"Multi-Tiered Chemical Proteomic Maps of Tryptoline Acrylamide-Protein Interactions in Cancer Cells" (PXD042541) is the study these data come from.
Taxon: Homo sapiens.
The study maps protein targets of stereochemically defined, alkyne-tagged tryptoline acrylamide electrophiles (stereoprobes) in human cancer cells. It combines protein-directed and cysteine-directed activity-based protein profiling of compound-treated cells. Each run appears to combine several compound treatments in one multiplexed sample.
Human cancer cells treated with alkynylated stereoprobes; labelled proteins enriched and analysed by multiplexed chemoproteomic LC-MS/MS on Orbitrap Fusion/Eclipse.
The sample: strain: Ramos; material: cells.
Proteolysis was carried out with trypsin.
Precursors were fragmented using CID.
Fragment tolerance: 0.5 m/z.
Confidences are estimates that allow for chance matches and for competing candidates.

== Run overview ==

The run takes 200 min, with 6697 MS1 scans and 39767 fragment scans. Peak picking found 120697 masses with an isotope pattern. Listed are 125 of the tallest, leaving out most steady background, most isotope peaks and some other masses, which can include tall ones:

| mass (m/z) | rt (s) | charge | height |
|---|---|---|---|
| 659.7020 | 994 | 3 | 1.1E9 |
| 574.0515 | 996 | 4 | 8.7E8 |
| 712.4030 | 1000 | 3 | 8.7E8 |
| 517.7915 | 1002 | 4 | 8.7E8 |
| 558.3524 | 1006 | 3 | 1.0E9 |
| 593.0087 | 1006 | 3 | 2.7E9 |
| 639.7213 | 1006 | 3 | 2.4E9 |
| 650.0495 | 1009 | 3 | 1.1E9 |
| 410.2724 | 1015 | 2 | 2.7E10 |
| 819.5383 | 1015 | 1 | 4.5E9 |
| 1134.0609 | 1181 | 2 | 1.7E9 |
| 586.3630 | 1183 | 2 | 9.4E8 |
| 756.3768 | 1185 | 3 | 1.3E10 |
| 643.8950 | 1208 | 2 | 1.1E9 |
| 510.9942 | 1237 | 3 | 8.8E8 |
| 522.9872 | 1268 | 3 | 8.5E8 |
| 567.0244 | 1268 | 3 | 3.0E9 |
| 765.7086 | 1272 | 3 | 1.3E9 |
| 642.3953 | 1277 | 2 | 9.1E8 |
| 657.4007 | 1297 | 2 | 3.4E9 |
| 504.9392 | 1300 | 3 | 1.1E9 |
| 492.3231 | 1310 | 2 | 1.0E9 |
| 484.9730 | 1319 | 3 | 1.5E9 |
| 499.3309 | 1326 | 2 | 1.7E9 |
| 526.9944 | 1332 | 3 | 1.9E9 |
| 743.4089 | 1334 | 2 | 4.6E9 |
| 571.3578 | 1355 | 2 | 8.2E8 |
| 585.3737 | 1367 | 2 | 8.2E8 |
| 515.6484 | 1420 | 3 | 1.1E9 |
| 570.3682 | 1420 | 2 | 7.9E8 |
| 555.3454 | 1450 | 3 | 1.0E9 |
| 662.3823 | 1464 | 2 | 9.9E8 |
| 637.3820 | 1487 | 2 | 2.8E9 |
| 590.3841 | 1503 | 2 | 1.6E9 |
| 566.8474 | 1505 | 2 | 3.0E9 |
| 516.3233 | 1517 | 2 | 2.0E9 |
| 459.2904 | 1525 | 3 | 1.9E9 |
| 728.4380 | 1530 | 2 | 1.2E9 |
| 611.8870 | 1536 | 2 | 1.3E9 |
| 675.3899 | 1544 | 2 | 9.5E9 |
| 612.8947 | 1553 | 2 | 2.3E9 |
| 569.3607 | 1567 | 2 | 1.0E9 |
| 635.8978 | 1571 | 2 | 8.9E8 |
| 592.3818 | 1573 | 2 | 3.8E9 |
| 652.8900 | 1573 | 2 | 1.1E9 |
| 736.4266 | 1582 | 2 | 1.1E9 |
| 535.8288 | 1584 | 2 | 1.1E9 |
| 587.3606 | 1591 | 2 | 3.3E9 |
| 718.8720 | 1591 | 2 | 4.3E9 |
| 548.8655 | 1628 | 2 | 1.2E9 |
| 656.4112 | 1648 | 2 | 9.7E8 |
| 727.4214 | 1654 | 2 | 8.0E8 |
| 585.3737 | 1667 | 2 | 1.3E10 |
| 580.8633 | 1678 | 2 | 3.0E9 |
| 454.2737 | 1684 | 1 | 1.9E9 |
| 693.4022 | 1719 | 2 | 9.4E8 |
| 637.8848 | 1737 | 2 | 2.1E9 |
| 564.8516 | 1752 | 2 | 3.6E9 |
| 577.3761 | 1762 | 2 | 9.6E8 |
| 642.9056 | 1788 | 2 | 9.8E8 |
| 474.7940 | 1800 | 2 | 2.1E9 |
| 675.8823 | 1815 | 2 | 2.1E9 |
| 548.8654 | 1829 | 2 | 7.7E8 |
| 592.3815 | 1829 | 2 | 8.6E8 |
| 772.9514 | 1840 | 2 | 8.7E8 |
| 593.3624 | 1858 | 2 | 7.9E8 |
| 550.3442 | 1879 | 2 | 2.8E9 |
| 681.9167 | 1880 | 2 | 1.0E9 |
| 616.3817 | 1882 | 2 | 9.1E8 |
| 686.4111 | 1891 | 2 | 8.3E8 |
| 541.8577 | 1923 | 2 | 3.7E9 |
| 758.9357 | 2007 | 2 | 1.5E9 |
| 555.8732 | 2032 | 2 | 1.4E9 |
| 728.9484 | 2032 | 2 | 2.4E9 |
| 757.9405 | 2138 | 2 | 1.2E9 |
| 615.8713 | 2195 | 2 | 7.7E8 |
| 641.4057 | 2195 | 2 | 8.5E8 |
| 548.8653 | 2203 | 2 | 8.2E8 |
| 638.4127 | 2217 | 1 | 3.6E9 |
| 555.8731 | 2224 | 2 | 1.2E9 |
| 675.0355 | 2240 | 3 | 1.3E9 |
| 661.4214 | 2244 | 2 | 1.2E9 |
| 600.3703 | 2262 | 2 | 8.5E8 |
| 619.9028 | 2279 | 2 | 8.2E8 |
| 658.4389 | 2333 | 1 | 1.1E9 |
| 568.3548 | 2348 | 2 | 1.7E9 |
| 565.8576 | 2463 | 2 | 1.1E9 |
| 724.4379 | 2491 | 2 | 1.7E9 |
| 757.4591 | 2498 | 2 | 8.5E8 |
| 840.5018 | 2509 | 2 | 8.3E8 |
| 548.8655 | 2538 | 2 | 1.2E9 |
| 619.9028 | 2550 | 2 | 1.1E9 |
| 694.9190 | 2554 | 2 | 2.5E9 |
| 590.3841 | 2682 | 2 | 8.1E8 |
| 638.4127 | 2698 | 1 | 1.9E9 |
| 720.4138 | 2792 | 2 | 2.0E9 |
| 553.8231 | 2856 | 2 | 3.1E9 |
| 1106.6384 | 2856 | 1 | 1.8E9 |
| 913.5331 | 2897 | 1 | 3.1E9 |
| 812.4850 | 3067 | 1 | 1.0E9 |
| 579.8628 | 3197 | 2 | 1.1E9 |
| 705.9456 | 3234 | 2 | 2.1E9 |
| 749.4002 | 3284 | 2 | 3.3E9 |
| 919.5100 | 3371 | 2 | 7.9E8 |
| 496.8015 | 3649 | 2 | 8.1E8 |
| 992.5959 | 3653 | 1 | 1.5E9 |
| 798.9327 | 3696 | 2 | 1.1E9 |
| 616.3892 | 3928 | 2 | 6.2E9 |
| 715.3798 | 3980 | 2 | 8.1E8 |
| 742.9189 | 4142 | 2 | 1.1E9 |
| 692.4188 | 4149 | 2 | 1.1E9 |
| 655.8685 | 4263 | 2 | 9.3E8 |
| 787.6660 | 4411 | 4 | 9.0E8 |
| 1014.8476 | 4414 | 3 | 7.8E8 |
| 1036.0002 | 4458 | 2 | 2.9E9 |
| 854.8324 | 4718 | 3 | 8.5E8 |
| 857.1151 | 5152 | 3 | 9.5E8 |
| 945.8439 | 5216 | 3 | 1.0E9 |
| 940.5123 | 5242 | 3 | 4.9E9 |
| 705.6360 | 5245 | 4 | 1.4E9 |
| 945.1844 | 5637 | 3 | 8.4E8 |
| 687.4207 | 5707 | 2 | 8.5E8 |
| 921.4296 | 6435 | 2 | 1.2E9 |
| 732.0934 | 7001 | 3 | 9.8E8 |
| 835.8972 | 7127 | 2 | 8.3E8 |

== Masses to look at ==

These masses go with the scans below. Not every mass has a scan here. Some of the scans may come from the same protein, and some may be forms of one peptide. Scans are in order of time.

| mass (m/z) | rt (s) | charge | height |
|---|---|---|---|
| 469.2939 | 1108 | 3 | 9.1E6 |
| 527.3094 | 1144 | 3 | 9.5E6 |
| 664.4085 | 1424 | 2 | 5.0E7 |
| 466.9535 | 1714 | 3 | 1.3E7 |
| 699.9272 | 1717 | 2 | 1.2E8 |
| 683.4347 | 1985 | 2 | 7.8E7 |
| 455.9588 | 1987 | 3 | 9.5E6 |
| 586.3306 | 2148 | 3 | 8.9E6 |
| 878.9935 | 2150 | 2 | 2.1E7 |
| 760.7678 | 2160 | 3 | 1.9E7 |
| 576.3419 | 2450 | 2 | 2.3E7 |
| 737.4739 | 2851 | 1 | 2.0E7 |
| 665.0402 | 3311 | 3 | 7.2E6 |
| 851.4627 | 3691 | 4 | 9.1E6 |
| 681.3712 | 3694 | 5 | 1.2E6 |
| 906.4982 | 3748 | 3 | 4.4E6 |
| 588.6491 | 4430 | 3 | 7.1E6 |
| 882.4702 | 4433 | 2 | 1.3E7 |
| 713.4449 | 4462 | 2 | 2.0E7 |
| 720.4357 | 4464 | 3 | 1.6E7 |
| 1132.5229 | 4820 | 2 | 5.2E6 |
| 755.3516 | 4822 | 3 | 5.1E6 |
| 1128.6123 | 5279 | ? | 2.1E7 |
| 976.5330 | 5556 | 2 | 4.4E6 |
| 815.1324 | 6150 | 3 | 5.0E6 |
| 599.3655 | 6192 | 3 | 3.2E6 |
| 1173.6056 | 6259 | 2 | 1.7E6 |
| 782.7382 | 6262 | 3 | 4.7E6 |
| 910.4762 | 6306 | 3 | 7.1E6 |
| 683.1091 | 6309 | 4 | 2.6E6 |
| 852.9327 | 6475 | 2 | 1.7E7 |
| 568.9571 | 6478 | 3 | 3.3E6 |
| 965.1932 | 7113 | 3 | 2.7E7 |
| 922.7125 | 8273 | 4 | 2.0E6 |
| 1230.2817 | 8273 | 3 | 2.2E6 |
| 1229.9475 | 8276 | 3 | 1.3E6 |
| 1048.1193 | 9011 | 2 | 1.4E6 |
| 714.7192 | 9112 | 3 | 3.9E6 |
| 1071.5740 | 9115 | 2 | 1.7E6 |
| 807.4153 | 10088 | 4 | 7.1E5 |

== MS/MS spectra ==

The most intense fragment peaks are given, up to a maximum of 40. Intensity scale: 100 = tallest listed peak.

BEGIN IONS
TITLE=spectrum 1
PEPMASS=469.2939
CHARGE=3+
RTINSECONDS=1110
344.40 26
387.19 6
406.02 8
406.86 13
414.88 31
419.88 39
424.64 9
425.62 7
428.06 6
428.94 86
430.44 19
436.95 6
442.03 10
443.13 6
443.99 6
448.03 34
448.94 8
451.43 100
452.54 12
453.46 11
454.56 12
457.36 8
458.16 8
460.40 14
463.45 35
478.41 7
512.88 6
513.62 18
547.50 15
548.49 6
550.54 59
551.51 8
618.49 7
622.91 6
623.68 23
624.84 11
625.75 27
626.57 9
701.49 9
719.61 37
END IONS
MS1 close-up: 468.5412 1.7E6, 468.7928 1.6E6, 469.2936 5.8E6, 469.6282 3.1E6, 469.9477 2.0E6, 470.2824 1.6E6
Explained peaks:
y1	451.43
y2	550.54
y3++	344.40
y5++	430.44
b2	547.50
b3	618.49
b4	719.61
b5++	428.94
b6++	478.41
b5-H2O++	419.88
prec-H2O+++	463.45
y1 isotope	452.54
b2 isotope	548.49
y2 isotope	551.51
Likeliest peptide: (tmtpro)-IEATHVK(tmtpro), probability 0.98

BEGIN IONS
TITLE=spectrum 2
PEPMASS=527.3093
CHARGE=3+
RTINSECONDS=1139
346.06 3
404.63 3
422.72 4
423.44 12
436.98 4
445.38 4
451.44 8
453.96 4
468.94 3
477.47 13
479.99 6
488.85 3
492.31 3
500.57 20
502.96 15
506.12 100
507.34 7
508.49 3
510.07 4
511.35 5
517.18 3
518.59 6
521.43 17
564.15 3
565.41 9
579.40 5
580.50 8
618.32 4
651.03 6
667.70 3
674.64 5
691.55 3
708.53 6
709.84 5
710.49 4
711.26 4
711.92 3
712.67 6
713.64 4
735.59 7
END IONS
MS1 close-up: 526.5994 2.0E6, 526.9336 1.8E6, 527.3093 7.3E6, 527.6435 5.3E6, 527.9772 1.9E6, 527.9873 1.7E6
Explained peaks:
y1	451.44
y2	580.50
y3	708.53
y4++	423.44
b4	735.59
prec-H2O+++	521.43
Likeliest peptide: (tmtpro)-M(ox)GLLHQEK(tmtpro), probability 0.98

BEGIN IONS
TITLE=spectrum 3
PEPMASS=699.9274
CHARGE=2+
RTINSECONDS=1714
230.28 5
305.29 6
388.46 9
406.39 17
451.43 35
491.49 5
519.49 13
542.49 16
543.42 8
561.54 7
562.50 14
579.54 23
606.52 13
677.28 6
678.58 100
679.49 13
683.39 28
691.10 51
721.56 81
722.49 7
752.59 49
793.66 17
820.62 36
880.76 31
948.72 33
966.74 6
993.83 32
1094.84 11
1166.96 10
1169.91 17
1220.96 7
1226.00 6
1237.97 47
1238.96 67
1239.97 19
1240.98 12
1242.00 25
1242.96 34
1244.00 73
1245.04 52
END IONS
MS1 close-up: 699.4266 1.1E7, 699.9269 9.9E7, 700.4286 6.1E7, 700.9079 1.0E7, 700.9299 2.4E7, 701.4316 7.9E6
Explained peaks:
y1	451.43
y2	579.54
y3	678.58
y4	793.66
y5	880.76
y6	993.83
b1	406.39
b2	519.49
b3	606.52
b4	721.56
b5	820.62
b6	948.72
y2-H2O	561.54
y2-NH3	562.50
y4-H2O++	388.46
a2	491.49
prec-H2O++	691.10
y3 isotope	679.49
b4 isotope	722.49
Likeliest peptide: (tmtpro)-TLSDVQK(tmtpro), probability 0.99

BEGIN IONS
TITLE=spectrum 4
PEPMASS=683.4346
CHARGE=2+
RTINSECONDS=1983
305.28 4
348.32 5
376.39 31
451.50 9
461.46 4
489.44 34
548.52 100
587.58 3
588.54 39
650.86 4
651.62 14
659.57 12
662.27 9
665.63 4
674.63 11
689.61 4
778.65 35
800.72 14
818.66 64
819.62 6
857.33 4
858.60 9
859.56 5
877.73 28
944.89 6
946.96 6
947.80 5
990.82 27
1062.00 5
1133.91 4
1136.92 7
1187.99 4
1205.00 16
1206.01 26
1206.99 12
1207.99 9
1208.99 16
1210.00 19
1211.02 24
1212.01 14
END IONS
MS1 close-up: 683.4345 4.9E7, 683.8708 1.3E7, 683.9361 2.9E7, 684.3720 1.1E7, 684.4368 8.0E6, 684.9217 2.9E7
Explained peaks:
y1	451.50
y2	548.52
y4	778.65
y5	877.73
y6	990.82
b1	376.39
b2	489.44
b3	588.54
b4	689.61
b5	818.66
y3-H2O	659.57
b5-H2O	800.72
a1	348.32
a2	461.46
prec-H2O++	674.63
b5 isotope	819.62
Likeliest peptide: (tmtpro)-AIVTEPK(tmtpro), probability 0.99

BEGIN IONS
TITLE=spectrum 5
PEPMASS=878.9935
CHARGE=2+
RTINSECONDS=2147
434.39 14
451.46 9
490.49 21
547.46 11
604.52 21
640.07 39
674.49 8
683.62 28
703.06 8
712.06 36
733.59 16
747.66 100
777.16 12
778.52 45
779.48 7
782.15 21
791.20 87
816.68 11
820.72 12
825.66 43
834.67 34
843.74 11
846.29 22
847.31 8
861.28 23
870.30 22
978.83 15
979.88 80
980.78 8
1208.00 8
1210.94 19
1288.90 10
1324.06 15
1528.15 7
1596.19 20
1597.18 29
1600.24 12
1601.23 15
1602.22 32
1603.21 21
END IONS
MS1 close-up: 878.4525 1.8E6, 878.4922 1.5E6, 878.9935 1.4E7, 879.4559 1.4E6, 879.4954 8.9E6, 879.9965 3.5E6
Explained peaks:
y9	778.52
y10	1210.94
y11	1324.06
b1	434.39
b2	547.46
b3	979.88
b5	1208.00
b6++	640.07
b7++	683.62
b8++	712.06
b9++	747.66
b10++	791.20
b11++	834.67
b8-H2O++	703.06
prec-H2O++	870.30
y9 isotope	779.48
b3 isotope	980.78
Likeliest peptide: (tmtpro)-ELK(tmtpro)PMASGASSA, probability 0.99

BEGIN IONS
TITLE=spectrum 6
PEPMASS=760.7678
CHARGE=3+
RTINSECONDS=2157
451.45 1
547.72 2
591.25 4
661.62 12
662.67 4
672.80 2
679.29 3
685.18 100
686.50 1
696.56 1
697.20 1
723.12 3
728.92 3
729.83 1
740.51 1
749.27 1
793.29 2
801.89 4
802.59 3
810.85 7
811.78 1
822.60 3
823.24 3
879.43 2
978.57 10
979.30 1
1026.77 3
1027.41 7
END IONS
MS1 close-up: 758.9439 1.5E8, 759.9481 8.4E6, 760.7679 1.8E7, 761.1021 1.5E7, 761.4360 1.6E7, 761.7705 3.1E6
Explained peaks:
y3	661.62
y5++	591.25
y9++	822.60
y12++	978.57
y13++	1026.77
y13+++	685.18
y14+++	723.12
b12++	810.85
y3 isotope	662.67
Likeliest peptide: NNPPTLEGNYSK(tmtpro)PLK(tmtpro), probability 0.99

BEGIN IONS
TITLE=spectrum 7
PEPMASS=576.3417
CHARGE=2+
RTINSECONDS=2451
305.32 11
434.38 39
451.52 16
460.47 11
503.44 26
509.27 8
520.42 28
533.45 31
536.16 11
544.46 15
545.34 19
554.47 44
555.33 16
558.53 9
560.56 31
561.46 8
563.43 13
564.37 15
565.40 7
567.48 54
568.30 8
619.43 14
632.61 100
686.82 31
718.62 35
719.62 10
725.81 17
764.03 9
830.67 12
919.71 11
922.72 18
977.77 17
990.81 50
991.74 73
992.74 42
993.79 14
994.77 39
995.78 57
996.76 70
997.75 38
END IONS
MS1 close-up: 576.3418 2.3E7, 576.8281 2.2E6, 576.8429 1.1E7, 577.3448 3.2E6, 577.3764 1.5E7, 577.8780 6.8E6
Explained peaks:
y4	520.42
y5	619.43
y6	718.62
b1	434.38
b2	533.45
b3	632.61
b5	830.67
b6	977.77
y2-NH3	305.32
y4-NH3	503.44
prec-H2O++	567.48
y6 isotope	719.62
Likeliest peptide: (tmtpro)-EVVPTFR, probability 0.99

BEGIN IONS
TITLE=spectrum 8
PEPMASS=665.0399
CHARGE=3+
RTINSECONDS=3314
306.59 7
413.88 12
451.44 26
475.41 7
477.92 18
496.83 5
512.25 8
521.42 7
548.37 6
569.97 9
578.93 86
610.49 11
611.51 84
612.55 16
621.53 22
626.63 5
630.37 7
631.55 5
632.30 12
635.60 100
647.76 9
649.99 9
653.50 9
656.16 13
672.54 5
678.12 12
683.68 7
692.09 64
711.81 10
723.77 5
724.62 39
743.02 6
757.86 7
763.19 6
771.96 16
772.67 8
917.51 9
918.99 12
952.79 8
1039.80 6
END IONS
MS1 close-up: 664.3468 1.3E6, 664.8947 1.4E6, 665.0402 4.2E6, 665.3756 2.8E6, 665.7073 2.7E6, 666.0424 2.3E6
Explained peaks:
y1	451.44
y2	611.51
y3	724.62
y5	952.79
y6	1039.80
b2	475.41
b5++	413.88
b6++	477.92
b7++	521.42
b8++	578.93
b9++	635.60
b11++	771.96
b8-H2O++	569.97
b9-H2O++	626.63
b11-H2O++	763.19
Likeliest peptide: (tmtpro)-GIHVDQSDLLC(cam)K(tmtpro), probability 0.99

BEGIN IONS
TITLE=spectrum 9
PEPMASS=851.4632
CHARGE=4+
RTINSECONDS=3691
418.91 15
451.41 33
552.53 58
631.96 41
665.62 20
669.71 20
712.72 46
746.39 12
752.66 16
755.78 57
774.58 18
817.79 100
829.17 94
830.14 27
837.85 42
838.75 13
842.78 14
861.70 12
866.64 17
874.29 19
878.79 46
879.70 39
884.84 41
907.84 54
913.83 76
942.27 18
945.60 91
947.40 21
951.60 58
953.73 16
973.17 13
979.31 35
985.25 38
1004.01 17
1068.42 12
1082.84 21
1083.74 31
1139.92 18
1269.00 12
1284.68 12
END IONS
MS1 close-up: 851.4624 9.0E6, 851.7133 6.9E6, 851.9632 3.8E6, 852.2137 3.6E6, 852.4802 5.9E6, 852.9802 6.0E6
Explained peaks:
y1	451.41
y2	552.53
y3	665.62
y4	752.66
y5	866.64
y6	953.73
y7	1082.84
y8	1139.92
y9	1269.00
y13++	874.29
b2++	418.91
b10++	829.17
b11++	878.79
b12++	947.40
b12+++	631.96
b13++	1004.01
b13+++	669.71
b14++	1068.42
b14+++	712.72
b16+++	774.58
b17+++	817.79
b19+++	884.84
b20+++	913.83
b21+++	951.60
b22+++	985.25
b15+++ or y11++	755.78
Likeliest peptide: (tmtpro)-K(tmtpro)VPSEASFSDVHLEEGESNSLTK(tmtpro), probability 0.99

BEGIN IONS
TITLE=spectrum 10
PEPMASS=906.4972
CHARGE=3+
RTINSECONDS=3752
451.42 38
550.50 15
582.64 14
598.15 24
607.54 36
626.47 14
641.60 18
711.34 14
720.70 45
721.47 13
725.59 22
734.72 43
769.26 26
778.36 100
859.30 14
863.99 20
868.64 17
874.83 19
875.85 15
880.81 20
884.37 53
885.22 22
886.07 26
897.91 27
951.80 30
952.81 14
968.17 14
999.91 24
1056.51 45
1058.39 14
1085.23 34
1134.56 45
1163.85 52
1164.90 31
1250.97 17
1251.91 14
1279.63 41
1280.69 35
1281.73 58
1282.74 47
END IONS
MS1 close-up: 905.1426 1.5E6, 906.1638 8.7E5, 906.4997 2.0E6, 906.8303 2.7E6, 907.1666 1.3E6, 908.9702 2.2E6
Explained peaks:
y1	451.42
y2	550.50
y3	607.54
y4	720.70
y5	880.81
y6	951.80
y8	1163.85
y8++	582.64
y9	1250.97
b5++	598.15
b6	1281.73
b6++	641.60
b7++	734.72
b8++	778.36
b10++	884.37
b12++	999.91
b13++	1056.51
b15++	1134.56
b8-H2O++	769.26
y6 isotope	952.81
y8 isotope	1164.90
y9 isotope	1251.91
b6 isotope	1282.74
Likeliest peptide: (tmtpro)-K(tmtpro)QEAESWSPDAC(cam)LGVK(tmtpro), probability 0.99

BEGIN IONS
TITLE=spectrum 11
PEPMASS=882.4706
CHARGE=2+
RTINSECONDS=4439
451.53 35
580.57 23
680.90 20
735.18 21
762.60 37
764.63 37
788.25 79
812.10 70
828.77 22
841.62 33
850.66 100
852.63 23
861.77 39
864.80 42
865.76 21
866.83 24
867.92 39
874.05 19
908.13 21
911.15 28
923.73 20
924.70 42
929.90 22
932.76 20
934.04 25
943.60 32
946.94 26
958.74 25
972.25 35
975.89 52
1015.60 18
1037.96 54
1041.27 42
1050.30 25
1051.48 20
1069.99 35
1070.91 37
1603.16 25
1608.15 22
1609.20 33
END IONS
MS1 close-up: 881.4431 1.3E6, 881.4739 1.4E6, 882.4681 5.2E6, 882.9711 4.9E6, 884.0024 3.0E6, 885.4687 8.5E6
Explained peaks:
y1	451.53
y4	841.62
y6	1069.99
b5	923.73
Likeliest peptide: (tmtpro)-QMMIDEFNK(tmtpro), probability 0.90

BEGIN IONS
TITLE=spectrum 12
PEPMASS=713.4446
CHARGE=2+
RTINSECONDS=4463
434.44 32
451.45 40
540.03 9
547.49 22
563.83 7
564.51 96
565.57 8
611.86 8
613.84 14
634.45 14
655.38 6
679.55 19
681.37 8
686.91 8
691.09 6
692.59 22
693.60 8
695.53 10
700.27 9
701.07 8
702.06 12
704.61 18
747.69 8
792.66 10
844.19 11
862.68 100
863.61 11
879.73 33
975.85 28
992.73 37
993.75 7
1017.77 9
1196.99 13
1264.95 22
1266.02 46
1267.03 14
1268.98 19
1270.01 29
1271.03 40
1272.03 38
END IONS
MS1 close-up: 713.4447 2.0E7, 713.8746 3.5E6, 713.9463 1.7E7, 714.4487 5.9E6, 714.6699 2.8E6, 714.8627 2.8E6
Explained peaks:
y1	451.45
y2	564.51
y3	679.55
y4	792.66
y5	879.73
y6	992.73
b1	434.44
b2	547.49
b3	634.45
b4	747.69
b5	862.68
b6	975.85
prec-H2O++	704.61
y2 isotope	565.57
b5 isotope	863.61
y6 isotope	993.75
Likeliest peptide: (tmtpro)-EISLDLK(tmtpro), probability 0.95

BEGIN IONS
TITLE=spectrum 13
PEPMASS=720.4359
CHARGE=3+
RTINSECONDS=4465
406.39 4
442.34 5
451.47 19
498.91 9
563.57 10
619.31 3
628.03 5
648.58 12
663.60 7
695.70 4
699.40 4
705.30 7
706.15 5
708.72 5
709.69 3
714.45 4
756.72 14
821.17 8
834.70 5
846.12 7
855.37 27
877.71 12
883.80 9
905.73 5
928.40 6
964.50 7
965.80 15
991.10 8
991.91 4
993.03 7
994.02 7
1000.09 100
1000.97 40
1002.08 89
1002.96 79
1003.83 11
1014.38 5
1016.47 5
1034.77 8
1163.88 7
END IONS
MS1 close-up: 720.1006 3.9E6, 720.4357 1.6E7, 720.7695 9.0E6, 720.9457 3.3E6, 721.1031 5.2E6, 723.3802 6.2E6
Explained peaks:
y1	451.47
y2	883.80
y4++	563.57
y5++	628.03
y6++	663.60
y7++	756.72
y8++	821.17
y9++	877.71
b1	406.39
b3	648.58
b4	834.70
b5	905.73
b6	1034.77
b7	1163.88
b9++	855.37
b9-H2O++	846.12
y3++ or y7-H2O+++	498.91
Likeliest peptide: (tmtpro)-TIEWAEEIK(tmtpro)K(tmtpro), probability 0.99

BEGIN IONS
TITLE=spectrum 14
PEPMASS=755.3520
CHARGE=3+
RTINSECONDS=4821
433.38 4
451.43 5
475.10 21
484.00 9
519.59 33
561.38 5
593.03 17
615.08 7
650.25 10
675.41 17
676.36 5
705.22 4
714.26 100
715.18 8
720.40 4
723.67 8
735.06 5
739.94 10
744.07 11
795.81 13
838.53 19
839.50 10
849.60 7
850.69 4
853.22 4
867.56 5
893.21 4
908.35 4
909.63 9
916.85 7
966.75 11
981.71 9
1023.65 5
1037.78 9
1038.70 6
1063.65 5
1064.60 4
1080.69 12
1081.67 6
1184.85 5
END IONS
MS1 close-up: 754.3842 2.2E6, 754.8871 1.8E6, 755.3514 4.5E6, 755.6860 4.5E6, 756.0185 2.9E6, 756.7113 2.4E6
Explained peaks:
y3	433.38
y4	561.38
y5	675.41
y6	838.53
y7	909.63
y8	1023.65
y9	1080.69
y11++	650.25
b4	867.56
b5	966.75
b5++	484.00
b6	1037.78
b6++	519.59
b7	1184.85
b7++	593.03
b10++	714.26
b11++	795.81
b13++	916.85
y9-NH3	1063.65
b4-H2O	849.60
b10-H2O++	705.22
y5 isotope	676.36
y6 isotope	839.50
b4-H2O isotope	850.69
b6 isotope	1038.70
y9 isotope	1081.67
Likeliest peptide: (tmtpro)-DC(cam)WTVAFGNAYNQEER, probability 0.99

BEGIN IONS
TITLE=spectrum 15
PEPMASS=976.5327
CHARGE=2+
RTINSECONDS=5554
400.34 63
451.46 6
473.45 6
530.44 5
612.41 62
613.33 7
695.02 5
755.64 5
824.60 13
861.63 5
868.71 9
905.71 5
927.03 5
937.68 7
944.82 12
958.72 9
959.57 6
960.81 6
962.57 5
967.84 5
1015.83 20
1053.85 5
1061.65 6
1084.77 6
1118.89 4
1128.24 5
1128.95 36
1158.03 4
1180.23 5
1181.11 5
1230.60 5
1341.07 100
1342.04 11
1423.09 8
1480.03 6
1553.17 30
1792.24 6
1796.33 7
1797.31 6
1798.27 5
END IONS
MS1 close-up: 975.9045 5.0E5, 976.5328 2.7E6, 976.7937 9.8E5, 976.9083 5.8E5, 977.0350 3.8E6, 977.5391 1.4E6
Explained peaks:
y3	400.34
y5	612.41
y7	824.60
y8	937.68
y9	1084.77
y12	1423.09
y13	1480.03
b2	473.45
b3	530.44
b5	755.64
b6	868.71
b7	1015.83
b8	1128.95
b10	1341.07
b12	1553.17
prec-H2O++	967.84
y5 isotope	613.33
b10 isotope	1342.04
Likeliest peptide: (tmtpro)-PAGPQLFLPDPDPQR, probability 0.99

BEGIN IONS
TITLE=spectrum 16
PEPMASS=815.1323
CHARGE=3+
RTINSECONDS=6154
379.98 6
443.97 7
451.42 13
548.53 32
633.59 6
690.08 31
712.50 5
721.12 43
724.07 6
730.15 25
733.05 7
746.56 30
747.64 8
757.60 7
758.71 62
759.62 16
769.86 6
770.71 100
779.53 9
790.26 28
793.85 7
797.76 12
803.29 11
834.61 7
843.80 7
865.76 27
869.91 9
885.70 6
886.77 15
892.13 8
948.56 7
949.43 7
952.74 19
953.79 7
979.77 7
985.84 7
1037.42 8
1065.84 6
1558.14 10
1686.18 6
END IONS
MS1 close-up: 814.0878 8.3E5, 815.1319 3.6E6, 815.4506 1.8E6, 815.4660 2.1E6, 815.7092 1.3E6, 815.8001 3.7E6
Explained peaks:
y1	451.42
y2	548.53
y4	758.71
y4++	379.98
y5	886.77
y5++	443.97
b10	1558.14
b10++	779.53
b11	1686.18
b12++	892.13
b13++	948.56
b10-H2O++	770.71
b9-H2O++ or y10-H2O++	721.12
y10++ or b9++	730.15
Likeliest peptide: (tmtpro)-QYYLLEDQTVQPLPK(tmtpro), probability 0.90

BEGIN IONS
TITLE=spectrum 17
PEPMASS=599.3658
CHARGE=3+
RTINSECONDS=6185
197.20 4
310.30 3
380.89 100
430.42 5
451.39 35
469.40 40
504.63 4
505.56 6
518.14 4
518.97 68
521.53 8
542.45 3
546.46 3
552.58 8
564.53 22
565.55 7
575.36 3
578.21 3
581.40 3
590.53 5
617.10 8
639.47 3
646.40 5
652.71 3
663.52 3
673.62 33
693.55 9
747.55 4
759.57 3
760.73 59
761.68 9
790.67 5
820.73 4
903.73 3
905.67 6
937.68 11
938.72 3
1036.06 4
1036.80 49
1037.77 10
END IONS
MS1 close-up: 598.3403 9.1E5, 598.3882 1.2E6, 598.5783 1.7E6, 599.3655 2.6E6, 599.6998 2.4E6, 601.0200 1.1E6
Explained peaks:
y1	451.39
y2	564.53
y3	663.52
y4	760.73
y4++	380.89
y5++	430.42
b5	790.67
b6	937.68
b6++	469.40
b7	1036.80
b7++	518.97
b9++	617.10
b10++	673.62
y2 isotope	565.55
y4 isotope	761.68
b6 isotope	938.72
b7 isotope	1037.77
Likeliest peptide: (tmtpro)-AVEDAFVPVIK(tmtpro), probability 0.99

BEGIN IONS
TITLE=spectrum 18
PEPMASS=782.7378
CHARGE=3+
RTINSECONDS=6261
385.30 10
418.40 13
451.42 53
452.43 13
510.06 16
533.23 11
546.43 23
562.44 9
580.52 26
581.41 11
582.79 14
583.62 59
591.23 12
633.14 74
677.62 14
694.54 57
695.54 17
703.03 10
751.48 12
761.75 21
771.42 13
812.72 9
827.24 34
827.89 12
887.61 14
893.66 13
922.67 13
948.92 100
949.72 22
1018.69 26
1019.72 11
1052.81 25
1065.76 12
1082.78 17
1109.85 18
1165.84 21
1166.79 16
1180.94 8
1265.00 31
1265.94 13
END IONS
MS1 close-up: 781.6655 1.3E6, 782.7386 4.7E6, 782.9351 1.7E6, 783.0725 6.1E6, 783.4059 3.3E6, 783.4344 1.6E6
Explained peaks:
y1	451.42
y2	580.52
y3	694.54
y5	922.67
y6	1082.78
b1	418.40
b2	546.43
b5	887.61
b6	1018.69
b6++	510.06
b7	1165.84
b7++	583.62
b8++	633.14
b11++	827.24
b13++	948.92
y2-H2O	562.44
y6-NH3	1065.76
y1 isotope	452.43
y2 isotope	581.41
y3 isotope	695.54
b6 isotope	1019.72
b7 isotope	1166.79
Likeliest peptide: (tmtpro)-IQPEDMFVC(cam)DINEK(tmtpro), probability 0.99

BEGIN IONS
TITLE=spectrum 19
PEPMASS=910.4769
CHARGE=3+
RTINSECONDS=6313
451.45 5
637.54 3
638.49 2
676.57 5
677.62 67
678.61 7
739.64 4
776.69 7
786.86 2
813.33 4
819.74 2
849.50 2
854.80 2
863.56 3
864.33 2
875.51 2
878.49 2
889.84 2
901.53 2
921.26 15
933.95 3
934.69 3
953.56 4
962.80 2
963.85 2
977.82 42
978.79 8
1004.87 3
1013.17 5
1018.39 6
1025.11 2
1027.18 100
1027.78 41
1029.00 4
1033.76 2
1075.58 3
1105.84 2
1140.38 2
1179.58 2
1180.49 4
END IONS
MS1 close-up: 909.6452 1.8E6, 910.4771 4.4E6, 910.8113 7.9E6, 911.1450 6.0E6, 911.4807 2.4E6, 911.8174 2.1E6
Explained peaks:
y1	451.45
y3	677.62
y4	776.69
y6	1004.87
b4	819.74
b5	934.69
b11++	739.64
b13++	863.56
b14++	921.26
b15++	977.82
b16++	1027.18
b9-H2O++	637.54
y3 isotope	678.61
Likeliest peptide: (tmtpro)-FHMVDGNVSGEFTDLVPEK(tmtpro), probability 0.99

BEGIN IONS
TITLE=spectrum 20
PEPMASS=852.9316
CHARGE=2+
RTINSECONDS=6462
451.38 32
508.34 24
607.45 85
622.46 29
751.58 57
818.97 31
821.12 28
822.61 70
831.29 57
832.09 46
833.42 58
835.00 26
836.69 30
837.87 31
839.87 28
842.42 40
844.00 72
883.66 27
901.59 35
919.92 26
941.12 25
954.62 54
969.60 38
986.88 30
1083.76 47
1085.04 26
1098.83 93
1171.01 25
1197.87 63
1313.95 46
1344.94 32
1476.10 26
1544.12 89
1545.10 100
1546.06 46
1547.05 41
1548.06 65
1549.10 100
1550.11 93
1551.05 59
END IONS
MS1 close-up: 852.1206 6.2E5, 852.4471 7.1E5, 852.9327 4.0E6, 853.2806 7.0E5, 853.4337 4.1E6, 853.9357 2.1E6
Explained peaks:
y3	508.34
y4	607.45
y6	883.66
y7	954.62
y8	1083.76
y10	1313.95
b3	622.46
b4	751.58
b5	822.61
b6	969.60
b7	1098.83
b8	1197.87
b9	1344.94
prec-H2O++	844.00
Likeliest peptide: (tmtpro)-STEEAFEVFWR, probability 0.99

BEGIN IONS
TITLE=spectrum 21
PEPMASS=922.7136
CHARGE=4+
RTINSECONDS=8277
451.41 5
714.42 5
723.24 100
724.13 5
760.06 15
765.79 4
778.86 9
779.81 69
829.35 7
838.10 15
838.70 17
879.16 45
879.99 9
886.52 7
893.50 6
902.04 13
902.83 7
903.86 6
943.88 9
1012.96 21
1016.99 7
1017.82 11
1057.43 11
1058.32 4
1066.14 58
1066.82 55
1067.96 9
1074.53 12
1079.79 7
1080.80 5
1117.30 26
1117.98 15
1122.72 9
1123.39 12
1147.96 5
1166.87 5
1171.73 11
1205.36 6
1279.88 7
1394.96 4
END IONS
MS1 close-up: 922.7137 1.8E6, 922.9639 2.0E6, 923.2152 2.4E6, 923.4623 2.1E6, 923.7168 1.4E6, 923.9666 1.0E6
Explained peaks:
y1	451.41
y10++	723.24
y11++	779.81
y14++	943.88
y16++	1074.53
y17++	1147.96
y18++	1205.36
b5	893.50
b13++	902.04
b16++	1066.14
b17++	1122.72
b16-H2O++ or b16-NH3++	1057.43
Likeliest peptide: (tmtpro)-NDLMDGDTLDFNFDNVLPNQSFPHSVK(tmtpro), probability 0.90

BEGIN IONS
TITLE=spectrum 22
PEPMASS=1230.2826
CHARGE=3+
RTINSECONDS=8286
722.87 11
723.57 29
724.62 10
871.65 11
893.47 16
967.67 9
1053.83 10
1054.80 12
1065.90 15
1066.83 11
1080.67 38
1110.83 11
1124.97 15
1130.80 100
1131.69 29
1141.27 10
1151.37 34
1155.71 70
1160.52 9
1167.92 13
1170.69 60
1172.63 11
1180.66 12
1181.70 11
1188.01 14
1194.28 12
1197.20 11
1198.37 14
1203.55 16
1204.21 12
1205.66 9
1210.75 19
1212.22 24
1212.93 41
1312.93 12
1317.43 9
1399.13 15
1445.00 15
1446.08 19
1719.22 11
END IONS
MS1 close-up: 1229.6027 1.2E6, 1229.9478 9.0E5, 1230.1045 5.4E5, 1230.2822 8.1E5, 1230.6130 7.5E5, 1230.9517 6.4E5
Explained peaks:
y5	871.65
y10	1445.00
b5	893.47
b18++	1170.69
Likeliest peptide: (tmtpro)-NDLMDGDTLDFNFDNVLPNQSFPHSVK(tmtpro) at M+1, probability 0.50

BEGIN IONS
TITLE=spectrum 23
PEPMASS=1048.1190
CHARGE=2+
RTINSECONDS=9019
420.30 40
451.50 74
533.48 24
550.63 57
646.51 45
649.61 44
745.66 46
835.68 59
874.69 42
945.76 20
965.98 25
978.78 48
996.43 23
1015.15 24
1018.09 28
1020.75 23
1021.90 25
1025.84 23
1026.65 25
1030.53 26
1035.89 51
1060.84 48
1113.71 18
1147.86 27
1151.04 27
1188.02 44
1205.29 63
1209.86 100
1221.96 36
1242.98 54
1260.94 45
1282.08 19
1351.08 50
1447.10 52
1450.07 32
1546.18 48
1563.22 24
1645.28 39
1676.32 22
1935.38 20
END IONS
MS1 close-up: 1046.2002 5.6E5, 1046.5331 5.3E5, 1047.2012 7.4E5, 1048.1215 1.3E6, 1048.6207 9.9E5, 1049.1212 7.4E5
Explained peaks:
y1	451.50
y2	550.63
y3	649.61
y4	835.68
y6	1035.89
y7	1151.04
y8	1221.96
y9	1351.08
y10	1450.07
y11	1563.22
y12	1676.32
b1	420.30
b2	533.48
b3	646.51
b4	745.66
b5	874.69
b6	945.76
b7	1060.84
b8	1147.86
b9	1260.94
b10	1447.10
b11	1546.18
b12	1645.28
b9-H2O	1242.98
Likeliest peptide: (tmtpro)-DILVEADSLWVVK(tmtpro), probability 0.99

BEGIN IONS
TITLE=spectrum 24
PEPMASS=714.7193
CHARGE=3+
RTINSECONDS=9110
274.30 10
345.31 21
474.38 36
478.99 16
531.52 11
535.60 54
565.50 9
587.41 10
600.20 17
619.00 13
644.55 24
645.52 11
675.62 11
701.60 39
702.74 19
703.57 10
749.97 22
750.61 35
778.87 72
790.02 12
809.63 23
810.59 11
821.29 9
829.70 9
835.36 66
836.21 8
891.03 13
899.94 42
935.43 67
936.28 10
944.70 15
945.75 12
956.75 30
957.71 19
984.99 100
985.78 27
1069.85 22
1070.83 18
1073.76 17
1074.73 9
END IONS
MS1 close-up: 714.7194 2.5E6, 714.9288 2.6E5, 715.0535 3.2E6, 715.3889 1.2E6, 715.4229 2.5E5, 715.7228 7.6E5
Explained peaks:
y2	274.30
y3	345.31
y4	474.38
y5	587.41
y6	644.55
y7	701.60
y8	829.70
y9	944.70
y10	1073.76
b2	531.52
b4	809.63
b5	956.75
b5++	478.99
b6	1069.85
b6++	535.60
b10++	749.97
b11++	778.87
b12++	835.36
b13++	899.94
b14++	935.43
b15++	984.99
y6 isotope	645.52
y7 isotope	702.74
b4 isotope	810.59
y9 isotope	945.75
b5 isotope	957.71
b6 isotope	1070.83
y10 isotope	1074.73
Likeliest peptide: (tmtpro)-LIYDFIEDQGGLEAVR, probability 0.99

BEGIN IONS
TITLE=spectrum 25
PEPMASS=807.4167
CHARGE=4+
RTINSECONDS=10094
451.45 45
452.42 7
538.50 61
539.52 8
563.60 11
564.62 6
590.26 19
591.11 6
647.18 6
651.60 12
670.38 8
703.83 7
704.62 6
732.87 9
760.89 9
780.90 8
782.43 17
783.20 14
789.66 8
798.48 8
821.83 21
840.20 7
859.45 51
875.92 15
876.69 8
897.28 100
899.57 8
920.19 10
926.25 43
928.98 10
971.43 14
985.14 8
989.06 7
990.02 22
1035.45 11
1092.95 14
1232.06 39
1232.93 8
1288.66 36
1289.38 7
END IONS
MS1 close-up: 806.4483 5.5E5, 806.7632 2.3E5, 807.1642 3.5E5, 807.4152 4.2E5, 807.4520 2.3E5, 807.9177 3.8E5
Explained peaks:
y1	451.45
y2	538.50
y3	651.60
b6++	563.60
b9++	732.87
b10++	782.43
b11++	840.20
b12++	897.28
b13++	971.43
b14++	1035.45
b15++	1092.95
b17++	1232.06
y1 isotope	452.42
y2 isotope	539.52
Likeliest peptide: (tmtpro)-MYEHLFPELVDDFQDYDLISK(tmtpro) at M+1, probability 0.90; (tmtpro)-MYEHLFPELVDDFQ(deam)DYDLISK(tmtpro), probability 0.10
A deamidated peptide is hard to tell from a heavier isotope of the unmodified one.

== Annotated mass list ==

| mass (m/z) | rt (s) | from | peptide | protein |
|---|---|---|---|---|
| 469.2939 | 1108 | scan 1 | (tmtpro)-IEATHVK(tmtpro) | PAPOLG |
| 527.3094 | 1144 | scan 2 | (tmtpro)-M(ox)GLLHQEK(tmtpro) | FOXO1 |
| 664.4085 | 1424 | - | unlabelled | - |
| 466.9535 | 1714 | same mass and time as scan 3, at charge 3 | (tmtpro)-TLSDVQK(tmtpro) | SLC44A1 |
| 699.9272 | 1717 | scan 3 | (tmtpro)-TLSDVQK(tmtpro) | SLC44A1 |
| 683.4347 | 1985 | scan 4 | (tmtpro)-AIVTEPK(tmtpro) | KIF23 |
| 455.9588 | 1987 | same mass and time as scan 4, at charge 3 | (tmtpro)-AIVTEPK(tmtpro) | KIF23 |
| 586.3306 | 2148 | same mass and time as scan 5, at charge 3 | (tmtpro)-ELK(tmtpro)PMASGASSA | SLC44A1 |
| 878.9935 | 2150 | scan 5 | (tmtpro)-ELK(tmtpro)PMASGASSA | SLC44A1 |
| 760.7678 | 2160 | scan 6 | NNPPTLEGNYSK(tmtpro)PLK(tmtpro) | STK24 |
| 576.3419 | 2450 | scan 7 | (tmtpro)-EVVPTFR | KIF23 |
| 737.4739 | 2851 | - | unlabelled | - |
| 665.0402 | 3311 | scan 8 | (tmtpro)-GIHVDQSDLLC(cam)K(tmtpro) | RABGEF1 |
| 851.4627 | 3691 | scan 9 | (tmtpro)-K(tmtpro)VPSEASFSDVHLEEGESNSLTK(tmtpro) | COG3 |
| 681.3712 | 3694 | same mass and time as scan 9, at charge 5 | (tmtpro)-K(tmtpro)VPSEASFSDVHLEEGESNSLTK(tmtpro) | COG3 |
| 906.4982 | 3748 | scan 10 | (tmtpro)-K(tmtpro)QEAESWSPDAC(cam)LGVK(tmtpro) | RABGEF1 |
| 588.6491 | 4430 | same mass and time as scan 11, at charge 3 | (tmtpro)-QMMIDEFNK(tmtpro) | KIF23 |
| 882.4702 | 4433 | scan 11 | (tmtpro)-QMMIDEFNK(tmtpro) | KIF23 |
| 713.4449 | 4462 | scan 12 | (tmtpro)-EISLDLK(tmtpro) | COG3 (or a close relative) |
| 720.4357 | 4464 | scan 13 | (tmtpro)-TIEWAEEIK(tmtpro)K(tmtpro) | UBAP1 |
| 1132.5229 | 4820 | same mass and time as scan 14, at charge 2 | (tmtpro)-DC(cam)WTVAFGNAYNQEER | DNAAF10 |
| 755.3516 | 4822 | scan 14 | (tmtpro)-DC(cam)WTVAFGNAYNQEER | DNAAF10 |
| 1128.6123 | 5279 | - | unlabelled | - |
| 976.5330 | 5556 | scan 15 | (tmtpro)-PAGPQLFLPDPDPQR | PAXX |
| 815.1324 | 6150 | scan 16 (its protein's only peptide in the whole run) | (tmtpro)-QYYLLEDQTVQPLPK(tmtpro) | MCRS1 (rests on one peptide) |
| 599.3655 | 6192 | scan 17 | (tmtpro)-AVEDAFVPVIK(tmtpro) | PAPOLG |
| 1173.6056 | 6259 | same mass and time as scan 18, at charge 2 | (tmtpro)-IQPEDMFVC(cam)DINEK(tmtpro) | APIP |
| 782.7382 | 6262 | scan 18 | (tmtpro)-IQPEDMFVC(cam)DINEK(tmtpro) | APIP |
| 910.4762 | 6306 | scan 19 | (tmtpro)-FHMVDGNVSGEFTDLVPEK(tmtpro) | AHSA1 |
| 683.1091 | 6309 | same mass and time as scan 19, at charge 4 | (tmtpro)-FHMVDGNVSGEFTDLVPEK(tmtpro) | AHSA1 |
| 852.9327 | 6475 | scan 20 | (tmtpro)-STEEAFEVFWR | KIF23 |
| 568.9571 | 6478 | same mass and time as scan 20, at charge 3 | (tmtpro)-STEEAFEVFWR | KIF23 |
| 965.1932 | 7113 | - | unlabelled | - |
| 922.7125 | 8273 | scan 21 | (tmtpro)-NDLMDGDTLDFNFDNVLPNQSFPHSVK(tmtpro) | FOXO1 |
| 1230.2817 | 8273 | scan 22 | (tmtpro)-NDLMDGDTLDFNFDNVLPNQSFPHSVK(tmtpro) at M+1 (only a guess) | FOXO1, if the peptide is right |
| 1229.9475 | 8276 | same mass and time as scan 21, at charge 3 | (tmtpro)-NDLMDGDTLDFNFDNVLPNQSFPHSVK(tmtpro) | FOXO1 |
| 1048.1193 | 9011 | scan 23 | (tmtpro)-DILVEADSLWVVK(tmtpro) | STK38 |
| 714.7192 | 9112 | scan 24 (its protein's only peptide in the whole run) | (tmtpro)-LIYDFIEDQGGLEAVR | WAS (rests on one peptide) |
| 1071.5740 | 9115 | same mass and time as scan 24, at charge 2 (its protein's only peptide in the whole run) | (tmtpro)-LIYDFIEDQGGLEAVR | WAS (rests on one peptide) |
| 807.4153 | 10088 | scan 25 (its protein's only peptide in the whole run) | (tmtpro)-MYEHLFPELVDDFQDYDLISK(tmtpro) at M+1 | AGTPBP1 (rests on one peptide) |

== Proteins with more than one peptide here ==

- Scans 1 and 17: 2 peptides of Poly(A) polymerase gamma (PAPOLG, Q9BWT3). These scans cover residues 147-157 and 482-488 of its 736 residues.
- Scans 2 and 21: 2 peptides of Forkhead box protein O1 (FOXO1, Q12778). These scans cover residues 590-597 and 620-646 of its 655 residues. Scan 22 may belong here too.
- Scans 3 and 5: 2 peptides of Choline transporter-like protein 1 (SLC44A1, Q8WWI5). These scans cover residues 124-130 and 646-657 of its 657 residues.
- Scans 4, 7, 11 and 20: 4 peptides of Kinesin-like protein KIF23 (KIF23, Q02241). These scans cover residues 272-282, 509-517, 656-662 and 775-781 of its 960 residues.
- Scans 8 and 10: 2 peptides of Rab5 GDP/GTP exchange factor (RABGEF1, Q9UJ41). These scans cover residues 9-20 and 393-408 of its 491 residues.
- Scans 9 and 12: 2 peptides of Conserved oligomeric Golgi complex subunit 3 (COG3, Q96JB2). These scans cover residues 508-530 and 634-640 of its 828 residues. 1 of the peptides could also come from a close relative.